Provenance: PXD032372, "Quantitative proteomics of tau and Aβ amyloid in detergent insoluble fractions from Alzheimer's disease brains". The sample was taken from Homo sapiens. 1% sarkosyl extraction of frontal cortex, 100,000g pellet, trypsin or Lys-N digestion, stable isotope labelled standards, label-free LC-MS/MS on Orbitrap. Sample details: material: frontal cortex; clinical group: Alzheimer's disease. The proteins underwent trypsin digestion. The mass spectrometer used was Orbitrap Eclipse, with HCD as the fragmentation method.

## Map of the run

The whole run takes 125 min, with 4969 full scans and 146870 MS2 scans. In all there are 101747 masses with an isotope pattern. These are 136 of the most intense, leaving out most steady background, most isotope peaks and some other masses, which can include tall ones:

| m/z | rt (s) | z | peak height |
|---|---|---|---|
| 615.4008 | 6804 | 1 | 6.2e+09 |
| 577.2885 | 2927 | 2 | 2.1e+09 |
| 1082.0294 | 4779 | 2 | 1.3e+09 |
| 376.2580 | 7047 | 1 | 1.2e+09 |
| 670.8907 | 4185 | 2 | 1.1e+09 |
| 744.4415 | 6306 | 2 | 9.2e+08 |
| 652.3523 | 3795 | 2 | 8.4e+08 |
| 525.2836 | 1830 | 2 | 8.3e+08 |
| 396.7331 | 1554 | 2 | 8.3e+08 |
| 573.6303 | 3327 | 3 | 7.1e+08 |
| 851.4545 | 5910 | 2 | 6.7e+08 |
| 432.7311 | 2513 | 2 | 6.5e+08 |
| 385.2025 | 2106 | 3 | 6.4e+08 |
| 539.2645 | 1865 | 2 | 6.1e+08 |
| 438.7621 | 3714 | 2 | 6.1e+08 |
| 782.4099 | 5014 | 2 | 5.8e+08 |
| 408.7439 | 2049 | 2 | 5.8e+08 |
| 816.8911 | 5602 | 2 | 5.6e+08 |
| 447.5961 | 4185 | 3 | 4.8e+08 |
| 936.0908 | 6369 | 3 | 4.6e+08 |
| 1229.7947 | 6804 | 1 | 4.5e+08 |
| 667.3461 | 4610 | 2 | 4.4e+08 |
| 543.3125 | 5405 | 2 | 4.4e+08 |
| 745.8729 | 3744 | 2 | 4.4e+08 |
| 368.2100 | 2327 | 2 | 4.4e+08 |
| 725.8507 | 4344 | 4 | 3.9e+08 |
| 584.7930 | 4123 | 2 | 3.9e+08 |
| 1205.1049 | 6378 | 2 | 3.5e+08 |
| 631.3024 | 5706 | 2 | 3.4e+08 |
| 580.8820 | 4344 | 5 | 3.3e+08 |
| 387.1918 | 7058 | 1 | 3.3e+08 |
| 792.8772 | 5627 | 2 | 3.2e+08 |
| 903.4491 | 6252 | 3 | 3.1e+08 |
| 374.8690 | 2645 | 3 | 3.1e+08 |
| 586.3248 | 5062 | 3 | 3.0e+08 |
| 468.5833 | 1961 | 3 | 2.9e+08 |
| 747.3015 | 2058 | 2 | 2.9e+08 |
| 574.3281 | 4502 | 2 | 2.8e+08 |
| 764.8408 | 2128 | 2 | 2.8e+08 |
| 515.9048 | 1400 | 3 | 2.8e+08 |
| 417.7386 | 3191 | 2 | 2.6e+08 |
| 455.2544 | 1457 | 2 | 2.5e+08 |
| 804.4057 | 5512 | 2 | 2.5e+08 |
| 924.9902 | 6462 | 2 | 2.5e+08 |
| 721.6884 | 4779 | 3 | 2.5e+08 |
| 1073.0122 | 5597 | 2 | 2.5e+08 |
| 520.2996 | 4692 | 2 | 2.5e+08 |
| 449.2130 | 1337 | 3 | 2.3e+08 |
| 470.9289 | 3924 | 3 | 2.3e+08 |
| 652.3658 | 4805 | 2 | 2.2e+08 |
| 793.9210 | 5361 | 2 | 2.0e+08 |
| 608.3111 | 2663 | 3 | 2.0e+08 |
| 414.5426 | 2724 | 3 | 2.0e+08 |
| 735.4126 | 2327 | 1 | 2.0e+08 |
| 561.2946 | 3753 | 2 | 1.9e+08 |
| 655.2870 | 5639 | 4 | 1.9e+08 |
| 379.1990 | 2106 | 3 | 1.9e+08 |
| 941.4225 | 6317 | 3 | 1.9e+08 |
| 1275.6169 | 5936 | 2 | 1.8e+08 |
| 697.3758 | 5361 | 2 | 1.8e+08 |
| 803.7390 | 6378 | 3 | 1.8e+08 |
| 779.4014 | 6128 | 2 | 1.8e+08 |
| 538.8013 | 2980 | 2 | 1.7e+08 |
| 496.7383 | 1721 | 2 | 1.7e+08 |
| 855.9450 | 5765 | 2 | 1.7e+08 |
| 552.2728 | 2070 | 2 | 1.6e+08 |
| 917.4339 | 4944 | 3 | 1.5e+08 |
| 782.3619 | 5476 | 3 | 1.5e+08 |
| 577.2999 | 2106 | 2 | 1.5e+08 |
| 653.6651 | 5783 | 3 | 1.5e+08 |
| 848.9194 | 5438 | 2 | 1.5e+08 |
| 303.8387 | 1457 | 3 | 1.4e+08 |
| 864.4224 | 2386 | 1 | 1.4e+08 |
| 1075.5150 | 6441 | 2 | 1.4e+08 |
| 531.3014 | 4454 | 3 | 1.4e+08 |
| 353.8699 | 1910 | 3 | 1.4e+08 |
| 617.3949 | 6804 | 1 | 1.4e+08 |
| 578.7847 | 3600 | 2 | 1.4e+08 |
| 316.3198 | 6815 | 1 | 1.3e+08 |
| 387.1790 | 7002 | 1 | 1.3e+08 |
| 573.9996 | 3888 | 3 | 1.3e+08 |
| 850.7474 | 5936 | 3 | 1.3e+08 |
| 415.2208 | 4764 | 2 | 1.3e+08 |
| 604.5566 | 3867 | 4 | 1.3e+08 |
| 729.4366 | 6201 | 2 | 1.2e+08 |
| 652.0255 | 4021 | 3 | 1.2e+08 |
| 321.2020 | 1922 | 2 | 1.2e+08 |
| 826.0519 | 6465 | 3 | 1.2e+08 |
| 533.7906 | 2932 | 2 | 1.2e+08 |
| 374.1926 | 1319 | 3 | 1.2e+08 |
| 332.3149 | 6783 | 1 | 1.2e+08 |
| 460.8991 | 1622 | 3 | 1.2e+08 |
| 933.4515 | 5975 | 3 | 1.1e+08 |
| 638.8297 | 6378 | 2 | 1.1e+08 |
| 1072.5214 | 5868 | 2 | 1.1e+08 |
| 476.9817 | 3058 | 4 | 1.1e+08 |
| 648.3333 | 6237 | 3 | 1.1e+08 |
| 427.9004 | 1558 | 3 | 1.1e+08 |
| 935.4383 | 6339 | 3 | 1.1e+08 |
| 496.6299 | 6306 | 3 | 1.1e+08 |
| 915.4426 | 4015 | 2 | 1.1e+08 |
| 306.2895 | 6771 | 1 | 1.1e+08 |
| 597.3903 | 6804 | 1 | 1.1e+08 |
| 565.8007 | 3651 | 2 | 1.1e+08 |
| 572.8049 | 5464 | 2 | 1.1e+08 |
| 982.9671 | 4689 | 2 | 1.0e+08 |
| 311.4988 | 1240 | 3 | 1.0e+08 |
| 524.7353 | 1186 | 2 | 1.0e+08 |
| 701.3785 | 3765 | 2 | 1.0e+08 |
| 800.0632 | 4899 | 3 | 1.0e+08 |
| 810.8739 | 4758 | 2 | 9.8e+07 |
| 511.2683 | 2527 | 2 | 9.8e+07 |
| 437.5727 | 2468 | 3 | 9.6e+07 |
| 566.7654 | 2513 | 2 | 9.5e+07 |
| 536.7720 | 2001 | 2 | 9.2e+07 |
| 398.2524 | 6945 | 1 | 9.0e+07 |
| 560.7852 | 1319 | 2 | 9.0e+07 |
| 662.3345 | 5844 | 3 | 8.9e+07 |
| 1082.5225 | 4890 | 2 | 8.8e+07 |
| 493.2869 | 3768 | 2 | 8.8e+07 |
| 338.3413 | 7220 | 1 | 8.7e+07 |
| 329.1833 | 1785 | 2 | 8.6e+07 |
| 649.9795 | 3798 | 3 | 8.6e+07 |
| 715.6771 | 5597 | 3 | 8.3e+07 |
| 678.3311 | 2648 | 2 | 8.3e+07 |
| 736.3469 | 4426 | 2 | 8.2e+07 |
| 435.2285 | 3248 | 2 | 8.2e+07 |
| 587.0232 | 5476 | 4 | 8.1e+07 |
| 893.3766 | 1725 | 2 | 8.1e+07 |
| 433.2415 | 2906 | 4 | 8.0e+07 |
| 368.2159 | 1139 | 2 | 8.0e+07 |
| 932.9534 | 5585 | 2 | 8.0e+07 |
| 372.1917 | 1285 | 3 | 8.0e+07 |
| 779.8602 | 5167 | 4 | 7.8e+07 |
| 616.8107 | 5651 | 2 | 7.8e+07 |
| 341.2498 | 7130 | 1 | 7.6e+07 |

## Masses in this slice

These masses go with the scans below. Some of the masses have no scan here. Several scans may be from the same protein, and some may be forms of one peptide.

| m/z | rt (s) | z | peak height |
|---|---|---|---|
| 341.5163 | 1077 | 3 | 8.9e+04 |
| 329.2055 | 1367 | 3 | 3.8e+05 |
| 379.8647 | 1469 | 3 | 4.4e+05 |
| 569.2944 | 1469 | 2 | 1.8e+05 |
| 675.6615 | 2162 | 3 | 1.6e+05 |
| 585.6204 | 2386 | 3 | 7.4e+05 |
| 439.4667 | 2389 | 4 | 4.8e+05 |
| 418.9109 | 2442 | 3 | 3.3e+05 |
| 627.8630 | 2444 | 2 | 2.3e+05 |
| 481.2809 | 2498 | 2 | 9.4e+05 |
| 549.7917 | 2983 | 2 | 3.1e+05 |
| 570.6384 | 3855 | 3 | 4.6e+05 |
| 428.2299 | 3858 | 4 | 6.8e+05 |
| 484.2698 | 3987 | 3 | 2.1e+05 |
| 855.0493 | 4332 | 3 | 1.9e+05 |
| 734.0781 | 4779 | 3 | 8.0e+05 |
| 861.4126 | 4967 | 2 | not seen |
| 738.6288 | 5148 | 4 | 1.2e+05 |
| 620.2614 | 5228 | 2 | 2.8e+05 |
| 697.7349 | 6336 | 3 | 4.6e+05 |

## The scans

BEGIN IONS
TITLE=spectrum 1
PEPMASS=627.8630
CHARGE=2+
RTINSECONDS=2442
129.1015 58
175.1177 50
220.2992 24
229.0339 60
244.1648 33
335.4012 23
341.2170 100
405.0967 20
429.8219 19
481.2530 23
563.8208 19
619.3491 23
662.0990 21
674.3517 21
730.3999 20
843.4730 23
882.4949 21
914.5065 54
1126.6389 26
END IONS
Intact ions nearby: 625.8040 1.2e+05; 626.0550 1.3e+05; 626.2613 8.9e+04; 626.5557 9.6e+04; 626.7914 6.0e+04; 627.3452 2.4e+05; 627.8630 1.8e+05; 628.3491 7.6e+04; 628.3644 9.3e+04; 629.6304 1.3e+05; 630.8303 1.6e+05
Assignments:
341.2170: y3
129.1015: y1-H2O
914.5065: b9
244.1648: y2
1126.6389: y11
843.4730: b8
619.3491: precursor-NH3²⁺
882.4949: y9
730.3999: b7
563.8208: y11²⁺
Match: KPFSGNVIAPPK
Chance of being right: 99%

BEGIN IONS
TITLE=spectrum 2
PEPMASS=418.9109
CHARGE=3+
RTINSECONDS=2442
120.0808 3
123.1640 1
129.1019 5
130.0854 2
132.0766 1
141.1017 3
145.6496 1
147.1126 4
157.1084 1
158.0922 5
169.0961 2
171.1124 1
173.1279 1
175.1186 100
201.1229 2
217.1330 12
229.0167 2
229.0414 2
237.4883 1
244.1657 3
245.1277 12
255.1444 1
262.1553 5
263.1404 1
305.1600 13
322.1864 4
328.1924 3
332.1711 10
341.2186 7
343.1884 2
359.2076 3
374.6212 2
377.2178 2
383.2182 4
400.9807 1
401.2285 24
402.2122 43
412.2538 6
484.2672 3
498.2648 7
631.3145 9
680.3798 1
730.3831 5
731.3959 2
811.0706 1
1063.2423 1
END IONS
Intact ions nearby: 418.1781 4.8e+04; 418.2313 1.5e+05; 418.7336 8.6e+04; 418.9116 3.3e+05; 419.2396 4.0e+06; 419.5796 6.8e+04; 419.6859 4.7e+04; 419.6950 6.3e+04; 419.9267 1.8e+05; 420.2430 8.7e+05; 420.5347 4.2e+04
Same neutral mass as scan 1, in a different charge state and at about the same time. The peaks in common include that scan's b7, y2 and y3.
Assignments:
631.3145: b6
341.2186: y3
412.2538: y4
129.1019: y1-H2O
730.3831: b7
147.1126: y1
244.1657: y2
120.0808: immonium F
130.0854: y1-NH3
171.1124: y3²⁺
Match: KPFSGNVIAPPK
Chance of being right: 90%

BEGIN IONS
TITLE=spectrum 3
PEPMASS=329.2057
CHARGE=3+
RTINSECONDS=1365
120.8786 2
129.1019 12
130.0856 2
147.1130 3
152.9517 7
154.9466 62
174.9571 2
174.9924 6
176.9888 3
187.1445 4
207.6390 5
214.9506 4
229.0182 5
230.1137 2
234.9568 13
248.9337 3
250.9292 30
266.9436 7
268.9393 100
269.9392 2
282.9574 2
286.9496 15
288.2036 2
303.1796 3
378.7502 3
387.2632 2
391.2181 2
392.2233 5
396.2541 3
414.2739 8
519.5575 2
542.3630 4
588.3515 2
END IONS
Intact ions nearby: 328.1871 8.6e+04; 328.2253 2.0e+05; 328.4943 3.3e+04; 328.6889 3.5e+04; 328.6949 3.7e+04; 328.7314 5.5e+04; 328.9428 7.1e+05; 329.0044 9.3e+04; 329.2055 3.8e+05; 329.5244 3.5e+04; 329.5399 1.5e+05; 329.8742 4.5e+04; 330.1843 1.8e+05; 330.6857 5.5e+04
Assignments:
129.1019: y1-H2O
414.2739: b4
207.6390: b4²⁺
187.1445: a2
147.1130: y1
396.2541: b4-H2O
130.0856: y1-NH3
Match: LTKAASLPGK
Chance of being right: 60%

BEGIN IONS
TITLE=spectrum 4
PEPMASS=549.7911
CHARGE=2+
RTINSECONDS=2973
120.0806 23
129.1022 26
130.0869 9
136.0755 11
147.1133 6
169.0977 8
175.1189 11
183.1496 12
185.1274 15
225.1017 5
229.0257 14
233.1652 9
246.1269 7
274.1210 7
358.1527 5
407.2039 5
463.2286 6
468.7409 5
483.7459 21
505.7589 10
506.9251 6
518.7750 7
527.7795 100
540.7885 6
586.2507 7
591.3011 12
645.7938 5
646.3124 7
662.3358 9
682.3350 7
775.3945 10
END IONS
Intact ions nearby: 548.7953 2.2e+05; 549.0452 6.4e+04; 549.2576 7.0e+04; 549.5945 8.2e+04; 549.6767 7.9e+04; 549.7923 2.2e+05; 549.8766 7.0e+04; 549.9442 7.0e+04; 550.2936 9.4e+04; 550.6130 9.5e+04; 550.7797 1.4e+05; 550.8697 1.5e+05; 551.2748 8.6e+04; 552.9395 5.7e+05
Assignments: no assignments
Match: unknown

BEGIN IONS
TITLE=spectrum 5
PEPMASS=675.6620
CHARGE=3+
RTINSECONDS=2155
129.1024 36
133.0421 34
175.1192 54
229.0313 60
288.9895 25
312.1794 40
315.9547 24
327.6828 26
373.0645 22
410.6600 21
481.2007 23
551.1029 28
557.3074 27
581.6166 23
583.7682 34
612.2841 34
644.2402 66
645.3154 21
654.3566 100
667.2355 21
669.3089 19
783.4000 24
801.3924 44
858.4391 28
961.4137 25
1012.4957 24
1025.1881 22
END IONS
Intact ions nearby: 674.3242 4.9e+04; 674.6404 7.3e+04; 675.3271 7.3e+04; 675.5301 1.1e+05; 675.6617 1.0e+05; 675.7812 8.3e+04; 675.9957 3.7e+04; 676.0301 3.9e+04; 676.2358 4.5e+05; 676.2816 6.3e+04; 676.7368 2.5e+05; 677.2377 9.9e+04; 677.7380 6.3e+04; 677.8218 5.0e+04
Assignments:
654.3566: y6
175.1192: y1
583.7682: y12²⁺
612.2841: y13²⁺
858.4391: b10
557.3074: y5
327.6828: y6²⁺
1012.4957: b12
783.4000: y7
645.3154: b7
Match: KSSEGGVGVGPGGGDEPPTSPR picked at isotope +1
Chance of being right: 90%

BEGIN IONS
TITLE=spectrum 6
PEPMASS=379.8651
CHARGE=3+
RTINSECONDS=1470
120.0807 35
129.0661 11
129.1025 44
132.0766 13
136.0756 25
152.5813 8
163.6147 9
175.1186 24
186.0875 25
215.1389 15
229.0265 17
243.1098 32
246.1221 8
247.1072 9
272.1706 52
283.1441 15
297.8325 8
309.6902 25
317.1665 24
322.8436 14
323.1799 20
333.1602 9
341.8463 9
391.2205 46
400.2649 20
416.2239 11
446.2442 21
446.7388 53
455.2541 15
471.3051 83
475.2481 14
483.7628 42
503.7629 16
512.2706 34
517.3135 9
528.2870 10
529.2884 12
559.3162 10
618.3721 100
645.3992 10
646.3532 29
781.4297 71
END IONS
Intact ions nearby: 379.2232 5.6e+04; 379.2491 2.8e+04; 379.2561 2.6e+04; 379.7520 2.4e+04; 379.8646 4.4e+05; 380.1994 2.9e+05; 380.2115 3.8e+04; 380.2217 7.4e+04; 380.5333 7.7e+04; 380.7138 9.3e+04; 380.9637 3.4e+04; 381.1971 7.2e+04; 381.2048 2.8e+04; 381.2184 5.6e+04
Assignments:
618.3721: y5
471.3051: y4
781.4297: y6
446.7388: y7-NH3²⁺
272.1706: y2
391.2205: y6²⁺
483.7628: y8²⁺
120.0807: immonium F
512.2706: y9²⁺
243.1098: int GGQ
309.6902: y5²⁺
186.0875: int GQ
136.0756: immonium Y
175.1186: y1
400.2649: y3
503.7629: y9-NH3²⁺
455.2541: y7²⁺
322.8436: y8³⁺
475.2481: y8-NH3²⁺
Match: GGGGQYFAKPR
Chance of being right: 99%

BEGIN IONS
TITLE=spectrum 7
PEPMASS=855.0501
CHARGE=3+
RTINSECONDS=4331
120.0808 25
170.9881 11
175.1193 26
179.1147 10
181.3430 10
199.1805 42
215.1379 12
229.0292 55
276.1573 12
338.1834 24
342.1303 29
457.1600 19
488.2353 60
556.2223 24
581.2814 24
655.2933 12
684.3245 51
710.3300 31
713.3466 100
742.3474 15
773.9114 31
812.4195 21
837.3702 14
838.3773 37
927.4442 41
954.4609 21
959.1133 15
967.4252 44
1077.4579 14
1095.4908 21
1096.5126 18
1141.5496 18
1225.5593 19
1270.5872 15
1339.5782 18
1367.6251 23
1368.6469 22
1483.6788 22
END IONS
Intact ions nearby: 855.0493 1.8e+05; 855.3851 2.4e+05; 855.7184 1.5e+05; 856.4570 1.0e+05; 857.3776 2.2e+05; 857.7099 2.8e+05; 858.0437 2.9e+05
Assignments:
967.4252: y7
838.3773: y6
710.3300: y5
175.1193: y1
120.0808: immonium F
338.1834: y2
581.2814: y4
1095.4908: y8
954.4609: b8
1225.5593: b11
1096.5126: b10
837.3702: b7-H2O
1077.4579: y8-H2O
Match: TKDEYFAVAAENEQEQEGWYR
Chance of being right: 99%

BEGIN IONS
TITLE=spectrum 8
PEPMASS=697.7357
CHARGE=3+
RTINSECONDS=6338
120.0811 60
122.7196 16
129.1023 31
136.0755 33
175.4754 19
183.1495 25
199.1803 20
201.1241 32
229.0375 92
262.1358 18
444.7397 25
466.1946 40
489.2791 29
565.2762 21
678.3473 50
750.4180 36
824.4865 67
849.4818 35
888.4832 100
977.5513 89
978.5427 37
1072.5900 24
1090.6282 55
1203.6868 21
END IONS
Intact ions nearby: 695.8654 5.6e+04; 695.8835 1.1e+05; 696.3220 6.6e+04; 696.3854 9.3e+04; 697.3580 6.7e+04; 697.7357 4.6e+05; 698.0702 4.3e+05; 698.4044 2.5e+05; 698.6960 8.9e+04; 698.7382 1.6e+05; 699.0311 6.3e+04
Assignments:
888.4832: y8
977.5513: b9
824.4865: y8-CH4SO
1090.6282: b10
678.3473: y6
466.1946: y4
750.4180: b7
849.4818: b8
201.1241: a2
129.1023: y1-H2O
489.2791: b9²⁺
444.7397: y8²⁺
1203.6868: b11
565.2762: y5
Match: EVLASHLVQLIPILVN(deam)GM(ox)K
Chance of being right: 85%

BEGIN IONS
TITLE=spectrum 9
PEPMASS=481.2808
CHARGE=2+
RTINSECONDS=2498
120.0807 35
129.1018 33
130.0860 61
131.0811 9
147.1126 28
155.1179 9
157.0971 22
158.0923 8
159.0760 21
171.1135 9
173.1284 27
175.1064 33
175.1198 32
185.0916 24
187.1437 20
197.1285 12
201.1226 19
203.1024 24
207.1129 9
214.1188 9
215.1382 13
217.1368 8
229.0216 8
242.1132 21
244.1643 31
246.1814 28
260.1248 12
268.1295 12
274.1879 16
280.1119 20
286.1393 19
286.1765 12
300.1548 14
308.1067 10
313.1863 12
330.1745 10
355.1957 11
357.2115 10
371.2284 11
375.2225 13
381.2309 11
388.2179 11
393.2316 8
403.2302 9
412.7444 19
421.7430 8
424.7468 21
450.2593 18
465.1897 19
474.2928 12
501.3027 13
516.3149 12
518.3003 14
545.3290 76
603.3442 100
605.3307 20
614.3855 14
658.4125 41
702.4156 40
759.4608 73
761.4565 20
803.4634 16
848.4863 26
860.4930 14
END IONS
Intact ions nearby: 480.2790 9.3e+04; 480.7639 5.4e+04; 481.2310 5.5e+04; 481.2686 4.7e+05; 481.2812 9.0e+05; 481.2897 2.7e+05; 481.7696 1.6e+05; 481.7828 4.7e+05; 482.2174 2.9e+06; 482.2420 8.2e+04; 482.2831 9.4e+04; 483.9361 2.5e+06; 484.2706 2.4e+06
Assignments:
545.3290: y5
759.4608: y7
130.0860: y1-NH3
658.4125: y6
129.1018: y1-H2O
175.1064: a2
147.1126: y1
246.1814: y2
185.0916: b2-H2O
203.1024: b2
286.1393: b3-H2O
300.1548: int AVE
375.2225: y3
474.2928: y4
286.1765: int TIA
371.2284: y7-H2O²⁺
357.2115: y3-H2O
Match: TTTIAVEVK
Chance of being right: 99%
Likely also present: TGTVSLEVR, charge 2, m/z 481.27; its peaks: b2 159.0760, y1 175.1198, b3 260.1248, y2 274.1879, y3 403.2302, y4 516.3149, y5 603.3442, y6 702.4156, y7 803.4634

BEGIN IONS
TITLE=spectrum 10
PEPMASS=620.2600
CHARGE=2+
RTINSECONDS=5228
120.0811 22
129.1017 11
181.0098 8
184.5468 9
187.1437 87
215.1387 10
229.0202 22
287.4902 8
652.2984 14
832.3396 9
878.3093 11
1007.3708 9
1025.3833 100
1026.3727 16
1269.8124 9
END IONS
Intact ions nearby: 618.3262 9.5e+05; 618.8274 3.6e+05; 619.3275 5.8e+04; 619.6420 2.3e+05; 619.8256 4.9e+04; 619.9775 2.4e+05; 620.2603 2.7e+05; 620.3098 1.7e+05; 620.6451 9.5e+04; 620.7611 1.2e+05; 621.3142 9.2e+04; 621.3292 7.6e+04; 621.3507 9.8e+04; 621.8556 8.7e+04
Assignments:
1025.3833: y8
187.1437: a2
215.1387: b2
1007.3708: y8-H2O
832.3396: y7-CH4SO
Match: LTESDEEM(ox)NR
Chance of being right: 60%

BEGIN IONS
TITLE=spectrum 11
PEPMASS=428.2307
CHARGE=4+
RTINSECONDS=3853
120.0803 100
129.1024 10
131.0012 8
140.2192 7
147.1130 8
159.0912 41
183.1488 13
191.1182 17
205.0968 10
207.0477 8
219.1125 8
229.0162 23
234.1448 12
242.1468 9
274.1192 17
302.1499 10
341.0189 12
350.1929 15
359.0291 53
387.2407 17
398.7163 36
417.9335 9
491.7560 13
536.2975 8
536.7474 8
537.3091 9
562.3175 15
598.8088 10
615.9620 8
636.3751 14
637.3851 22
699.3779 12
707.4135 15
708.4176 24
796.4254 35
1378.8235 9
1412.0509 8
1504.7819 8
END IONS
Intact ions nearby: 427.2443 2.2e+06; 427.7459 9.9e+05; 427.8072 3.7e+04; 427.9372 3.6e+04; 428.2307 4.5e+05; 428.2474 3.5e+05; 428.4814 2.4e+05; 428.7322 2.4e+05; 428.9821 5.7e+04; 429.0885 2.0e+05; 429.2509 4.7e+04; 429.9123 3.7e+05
Assignments:
120.0803: immonium F
159.0912: immonium W
398.7163: y7²⁺
796.4254: y7
562.3175: y5
350.1929: y6²⁺
491.7560: y8²⁺
699.3779: y6
234.1448: y2
205.0968: b2
598.8088: y10²⁺
302.1499: b3
129.1024: y1-H2O
147.1130: y1
Match: FGPLVVDWPHKAESK
Chance of being right: 99%

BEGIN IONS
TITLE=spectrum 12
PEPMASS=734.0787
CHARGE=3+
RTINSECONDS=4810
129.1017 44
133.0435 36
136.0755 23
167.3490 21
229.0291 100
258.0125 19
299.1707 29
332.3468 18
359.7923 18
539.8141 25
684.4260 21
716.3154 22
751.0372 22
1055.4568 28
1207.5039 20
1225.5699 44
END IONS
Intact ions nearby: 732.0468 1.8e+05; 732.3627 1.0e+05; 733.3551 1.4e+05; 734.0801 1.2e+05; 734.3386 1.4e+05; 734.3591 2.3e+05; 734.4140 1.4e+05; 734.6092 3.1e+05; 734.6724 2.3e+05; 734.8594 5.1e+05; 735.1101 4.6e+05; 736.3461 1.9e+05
Assignments: no assignments
Match: unknown

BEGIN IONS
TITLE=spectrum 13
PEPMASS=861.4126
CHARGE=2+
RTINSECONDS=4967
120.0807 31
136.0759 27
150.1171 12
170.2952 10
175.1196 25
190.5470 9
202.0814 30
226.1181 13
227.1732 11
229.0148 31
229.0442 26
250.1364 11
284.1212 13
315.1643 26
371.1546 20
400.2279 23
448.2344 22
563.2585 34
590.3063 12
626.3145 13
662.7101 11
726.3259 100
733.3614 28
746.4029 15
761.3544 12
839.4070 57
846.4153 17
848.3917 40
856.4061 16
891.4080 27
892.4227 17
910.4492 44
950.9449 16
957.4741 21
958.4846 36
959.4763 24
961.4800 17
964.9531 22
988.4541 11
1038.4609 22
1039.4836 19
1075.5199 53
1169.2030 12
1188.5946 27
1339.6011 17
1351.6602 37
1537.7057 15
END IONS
Assignments:
1075.5199: y10
848.3917: y8
1351.6602: y12
120.0807: immonium F
733.3614: y7
136.0759: immonium Y
1188.5946: y11
175.1196: y1
400.2279: y4
371.1546: b4
961.4800: y9
856.4061: b8-H2O
1537.7057: y14
284.1212: int PGE
226.1181: int PGA
761.3544: b7
Match: SPGEYINIDFGEPGAR
Chance of being right: 99%

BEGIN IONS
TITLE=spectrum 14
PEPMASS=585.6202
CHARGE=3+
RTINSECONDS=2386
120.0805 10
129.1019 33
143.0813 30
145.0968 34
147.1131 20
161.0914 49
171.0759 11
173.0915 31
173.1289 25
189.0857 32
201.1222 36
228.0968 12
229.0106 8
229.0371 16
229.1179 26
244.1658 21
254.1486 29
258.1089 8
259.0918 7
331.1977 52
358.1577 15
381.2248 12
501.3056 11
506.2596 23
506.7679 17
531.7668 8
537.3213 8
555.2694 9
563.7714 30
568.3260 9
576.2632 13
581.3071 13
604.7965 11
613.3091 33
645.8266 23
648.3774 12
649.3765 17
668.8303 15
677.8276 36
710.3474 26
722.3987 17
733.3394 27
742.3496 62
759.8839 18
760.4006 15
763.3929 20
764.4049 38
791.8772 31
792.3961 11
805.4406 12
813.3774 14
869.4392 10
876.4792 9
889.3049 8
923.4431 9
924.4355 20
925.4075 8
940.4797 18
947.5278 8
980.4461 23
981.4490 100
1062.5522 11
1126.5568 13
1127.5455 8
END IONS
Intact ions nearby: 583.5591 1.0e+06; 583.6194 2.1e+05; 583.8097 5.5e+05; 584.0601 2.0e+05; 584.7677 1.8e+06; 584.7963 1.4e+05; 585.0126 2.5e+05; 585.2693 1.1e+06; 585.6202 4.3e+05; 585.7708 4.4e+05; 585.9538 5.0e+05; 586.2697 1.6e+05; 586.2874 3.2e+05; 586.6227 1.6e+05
Assignments:
742.3496: y13²⁺
677.8276: y12²⁺
145.0968: a2
129.1019: y1-H2O
613.3091: y11²⁺
791.8772: y14²⁺
173.0915: b2
563.7714: y10²⁺
254.1486: b3-H2O
733.3394: y13-H2O²⁺
710.3474: y13-CH4SO²⁺
506.2596: y9²⁺
645.8266: y12-CH4SO²⁺
244.1658: a3
147.1131: y1
759.8839: y14-CH4SO²⁺
940.4797: y8
722.3987: y6
358.1577: int VEE
668.8303: y12-H2O²⁺
1126.5568: y10
581.3071: y11-CH4SO²⁺
381.2248: y3
805.4406: y7-CH4SO
604.7965: y11-NH3²⁺
869.4392: y7
876.4792: y8-CH4SO
555.2694: y10-NH3²⁺
923.4431: y8-NH3
537.3213: y4
258.1089: int DAA
Match: ATVEEVDAAM(ox)NARPHK
Chance of being right: 99%

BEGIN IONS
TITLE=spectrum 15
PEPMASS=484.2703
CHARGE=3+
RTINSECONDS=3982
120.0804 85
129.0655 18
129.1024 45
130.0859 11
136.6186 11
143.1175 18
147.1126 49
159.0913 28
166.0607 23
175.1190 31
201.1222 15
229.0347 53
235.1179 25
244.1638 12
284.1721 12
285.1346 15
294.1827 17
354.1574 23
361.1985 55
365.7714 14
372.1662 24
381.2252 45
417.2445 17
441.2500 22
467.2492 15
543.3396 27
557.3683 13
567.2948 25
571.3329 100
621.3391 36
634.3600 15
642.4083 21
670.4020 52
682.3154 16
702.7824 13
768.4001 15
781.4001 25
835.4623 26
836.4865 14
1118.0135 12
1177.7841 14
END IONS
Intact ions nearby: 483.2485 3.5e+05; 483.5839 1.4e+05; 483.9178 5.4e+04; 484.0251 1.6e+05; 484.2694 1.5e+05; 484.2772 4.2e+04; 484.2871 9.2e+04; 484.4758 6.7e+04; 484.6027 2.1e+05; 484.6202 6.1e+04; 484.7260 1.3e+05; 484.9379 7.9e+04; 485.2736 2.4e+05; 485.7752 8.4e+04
Assignments:
571.3329: b5
120.0804: immonium F
361.1985: b3
670.4020: b6
147.1126: y1
381.2252: y3
129.1024: y1-H2O
159.0913: immonium W
543.3396: a5
235.1179: int PH
781.4001: y6
642.4083: a6
284.1721: y2
130.0859: y1-NH3
Match: RFGPLVVDWPHK
Chance of being right: 99%

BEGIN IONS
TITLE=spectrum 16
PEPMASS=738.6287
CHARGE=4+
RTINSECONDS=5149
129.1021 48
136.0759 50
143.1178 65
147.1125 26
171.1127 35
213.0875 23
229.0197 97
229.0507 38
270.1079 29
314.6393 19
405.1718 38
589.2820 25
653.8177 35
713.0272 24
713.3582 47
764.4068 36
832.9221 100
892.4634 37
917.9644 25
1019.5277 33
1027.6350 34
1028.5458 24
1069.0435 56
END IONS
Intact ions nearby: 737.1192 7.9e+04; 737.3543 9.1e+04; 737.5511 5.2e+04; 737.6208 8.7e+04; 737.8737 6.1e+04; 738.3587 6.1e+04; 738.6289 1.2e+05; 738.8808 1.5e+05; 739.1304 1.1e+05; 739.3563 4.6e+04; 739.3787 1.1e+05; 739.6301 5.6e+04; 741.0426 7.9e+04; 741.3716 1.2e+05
Assignments:
832.9221: y15²⁺
143.1178: a2
1069.0435: y20²⁺
136.0759: immonium Y
129.1021: y1-H2O
713.3582: y20³⁺ iso1
171.1127: b2
270.1079: int GPD
147.1125: y1
713.0272: y20³⁺
1028.5458: y9
213.0875: int PD
Match: GIIGPDYVTGSNLPSHSDIHISC(cam)LTGLK
Chance of being right: 60%

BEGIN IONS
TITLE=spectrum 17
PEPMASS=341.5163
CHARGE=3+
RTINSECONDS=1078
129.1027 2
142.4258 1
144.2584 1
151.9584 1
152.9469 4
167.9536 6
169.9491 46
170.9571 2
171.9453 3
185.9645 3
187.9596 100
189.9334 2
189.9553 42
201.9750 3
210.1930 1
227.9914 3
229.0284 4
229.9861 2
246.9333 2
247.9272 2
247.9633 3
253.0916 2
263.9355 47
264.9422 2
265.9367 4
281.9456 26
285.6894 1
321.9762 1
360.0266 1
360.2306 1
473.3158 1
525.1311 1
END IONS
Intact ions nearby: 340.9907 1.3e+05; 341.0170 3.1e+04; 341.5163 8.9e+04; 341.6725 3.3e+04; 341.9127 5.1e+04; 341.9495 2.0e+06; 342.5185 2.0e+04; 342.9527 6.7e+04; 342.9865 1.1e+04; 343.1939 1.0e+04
Assignments:
473.3158: y4
285.6894: y5²⁺
360.2306: y3
Match: AEHDPLKGR
Chance of being right: 90%

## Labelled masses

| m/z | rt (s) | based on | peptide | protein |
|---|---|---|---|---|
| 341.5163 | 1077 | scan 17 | AEHDPLKGR | CPEB2 |
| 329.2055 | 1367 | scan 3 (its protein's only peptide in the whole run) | LTKAASLPGK (uncertain) | TMEM131, if the peptide is right (rests on one peptide) |
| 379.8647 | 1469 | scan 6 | GGGGQYFAKPR | HNRNPA1 (or a close relative) |
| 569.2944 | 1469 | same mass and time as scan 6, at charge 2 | GGGGQYFAKPR | HNRNPA1 (or a close relative) |
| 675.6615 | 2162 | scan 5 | KSSEGGVGVGPGGGDEPPTSPR picked at isotope +1 | IRS2 |
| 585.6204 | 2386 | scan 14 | ATVEEVDAAM(ox)NARPHK | HNRNPA1 (or a close relative) |
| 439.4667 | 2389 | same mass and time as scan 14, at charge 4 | ATVEEVDAAM(ox)NARPHK | HNRNPA1 (or a close relative) |
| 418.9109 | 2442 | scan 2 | KPFSGNVIAPPK | CPEB2 |
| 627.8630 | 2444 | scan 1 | KPFSGNVIAPPK | CPEB2 |
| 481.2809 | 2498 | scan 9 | TTTIAVEVK | HDLBP |
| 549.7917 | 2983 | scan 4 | no label | - |
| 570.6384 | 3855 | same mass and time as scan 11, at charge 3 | FGPLVVDWPHKAESK | CPEB2 (or a close relative) |
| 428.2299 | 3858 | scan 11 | FGPLVVDWPHKAESK | CPEB2 (or a close relative) |
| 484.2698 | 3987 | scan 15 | RFGPLVVDWPHK | CPEB2 (or a close relative) |
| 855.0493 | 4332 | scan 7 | TKDEYFAVAAENEQEQEGWYR | IRS2 |
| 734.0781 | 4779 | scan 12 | no label | - |
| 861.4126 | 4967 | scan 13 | SPGEYINIDFGEPGAR | IRS2 |
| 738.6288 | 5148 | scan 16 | GIIGPDYVTGSNLPSHSDIHISC(cam)LTGLK (uncertain) | WDR17, if the peptide is right |
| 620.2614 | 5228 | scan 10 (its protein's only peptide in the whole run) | LTESDEEM(ox)NR (uncertain) | CCDC180, if the peptide is right (rests on one peptide) |
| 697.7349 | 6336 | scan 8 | EVLASHLVQLIPILVN(deam)GM(ox)K | TNPO2 |

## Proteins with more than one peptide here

- Scans 1, 2, 11, 15 and 17: 4 peptides of Cytoplasmic polyadenylation element-binding protein 2 (CPEB2, Q7Z5Q1). These scans cover residues 168-179, 265-273 and 354-369 of its 589 residues. 2 of the peptides could also come from a close relative.
- Scans 5, 7 and 13: 3 peptides of Insulin receptor substrate 2 (IRS2, Q9Y4H2). These scans cover residues 117-137, 915-930 and 1184-1205 of its 1338 residues.
- Scans 6 and 14: 2 peptides of Heterogeneous nuclear ribonucleoprotein A1 (HNRNPA1, P09651). These scans cover residues 63-78 and 342-352 of its 372 residues. Each could also come from a close relative.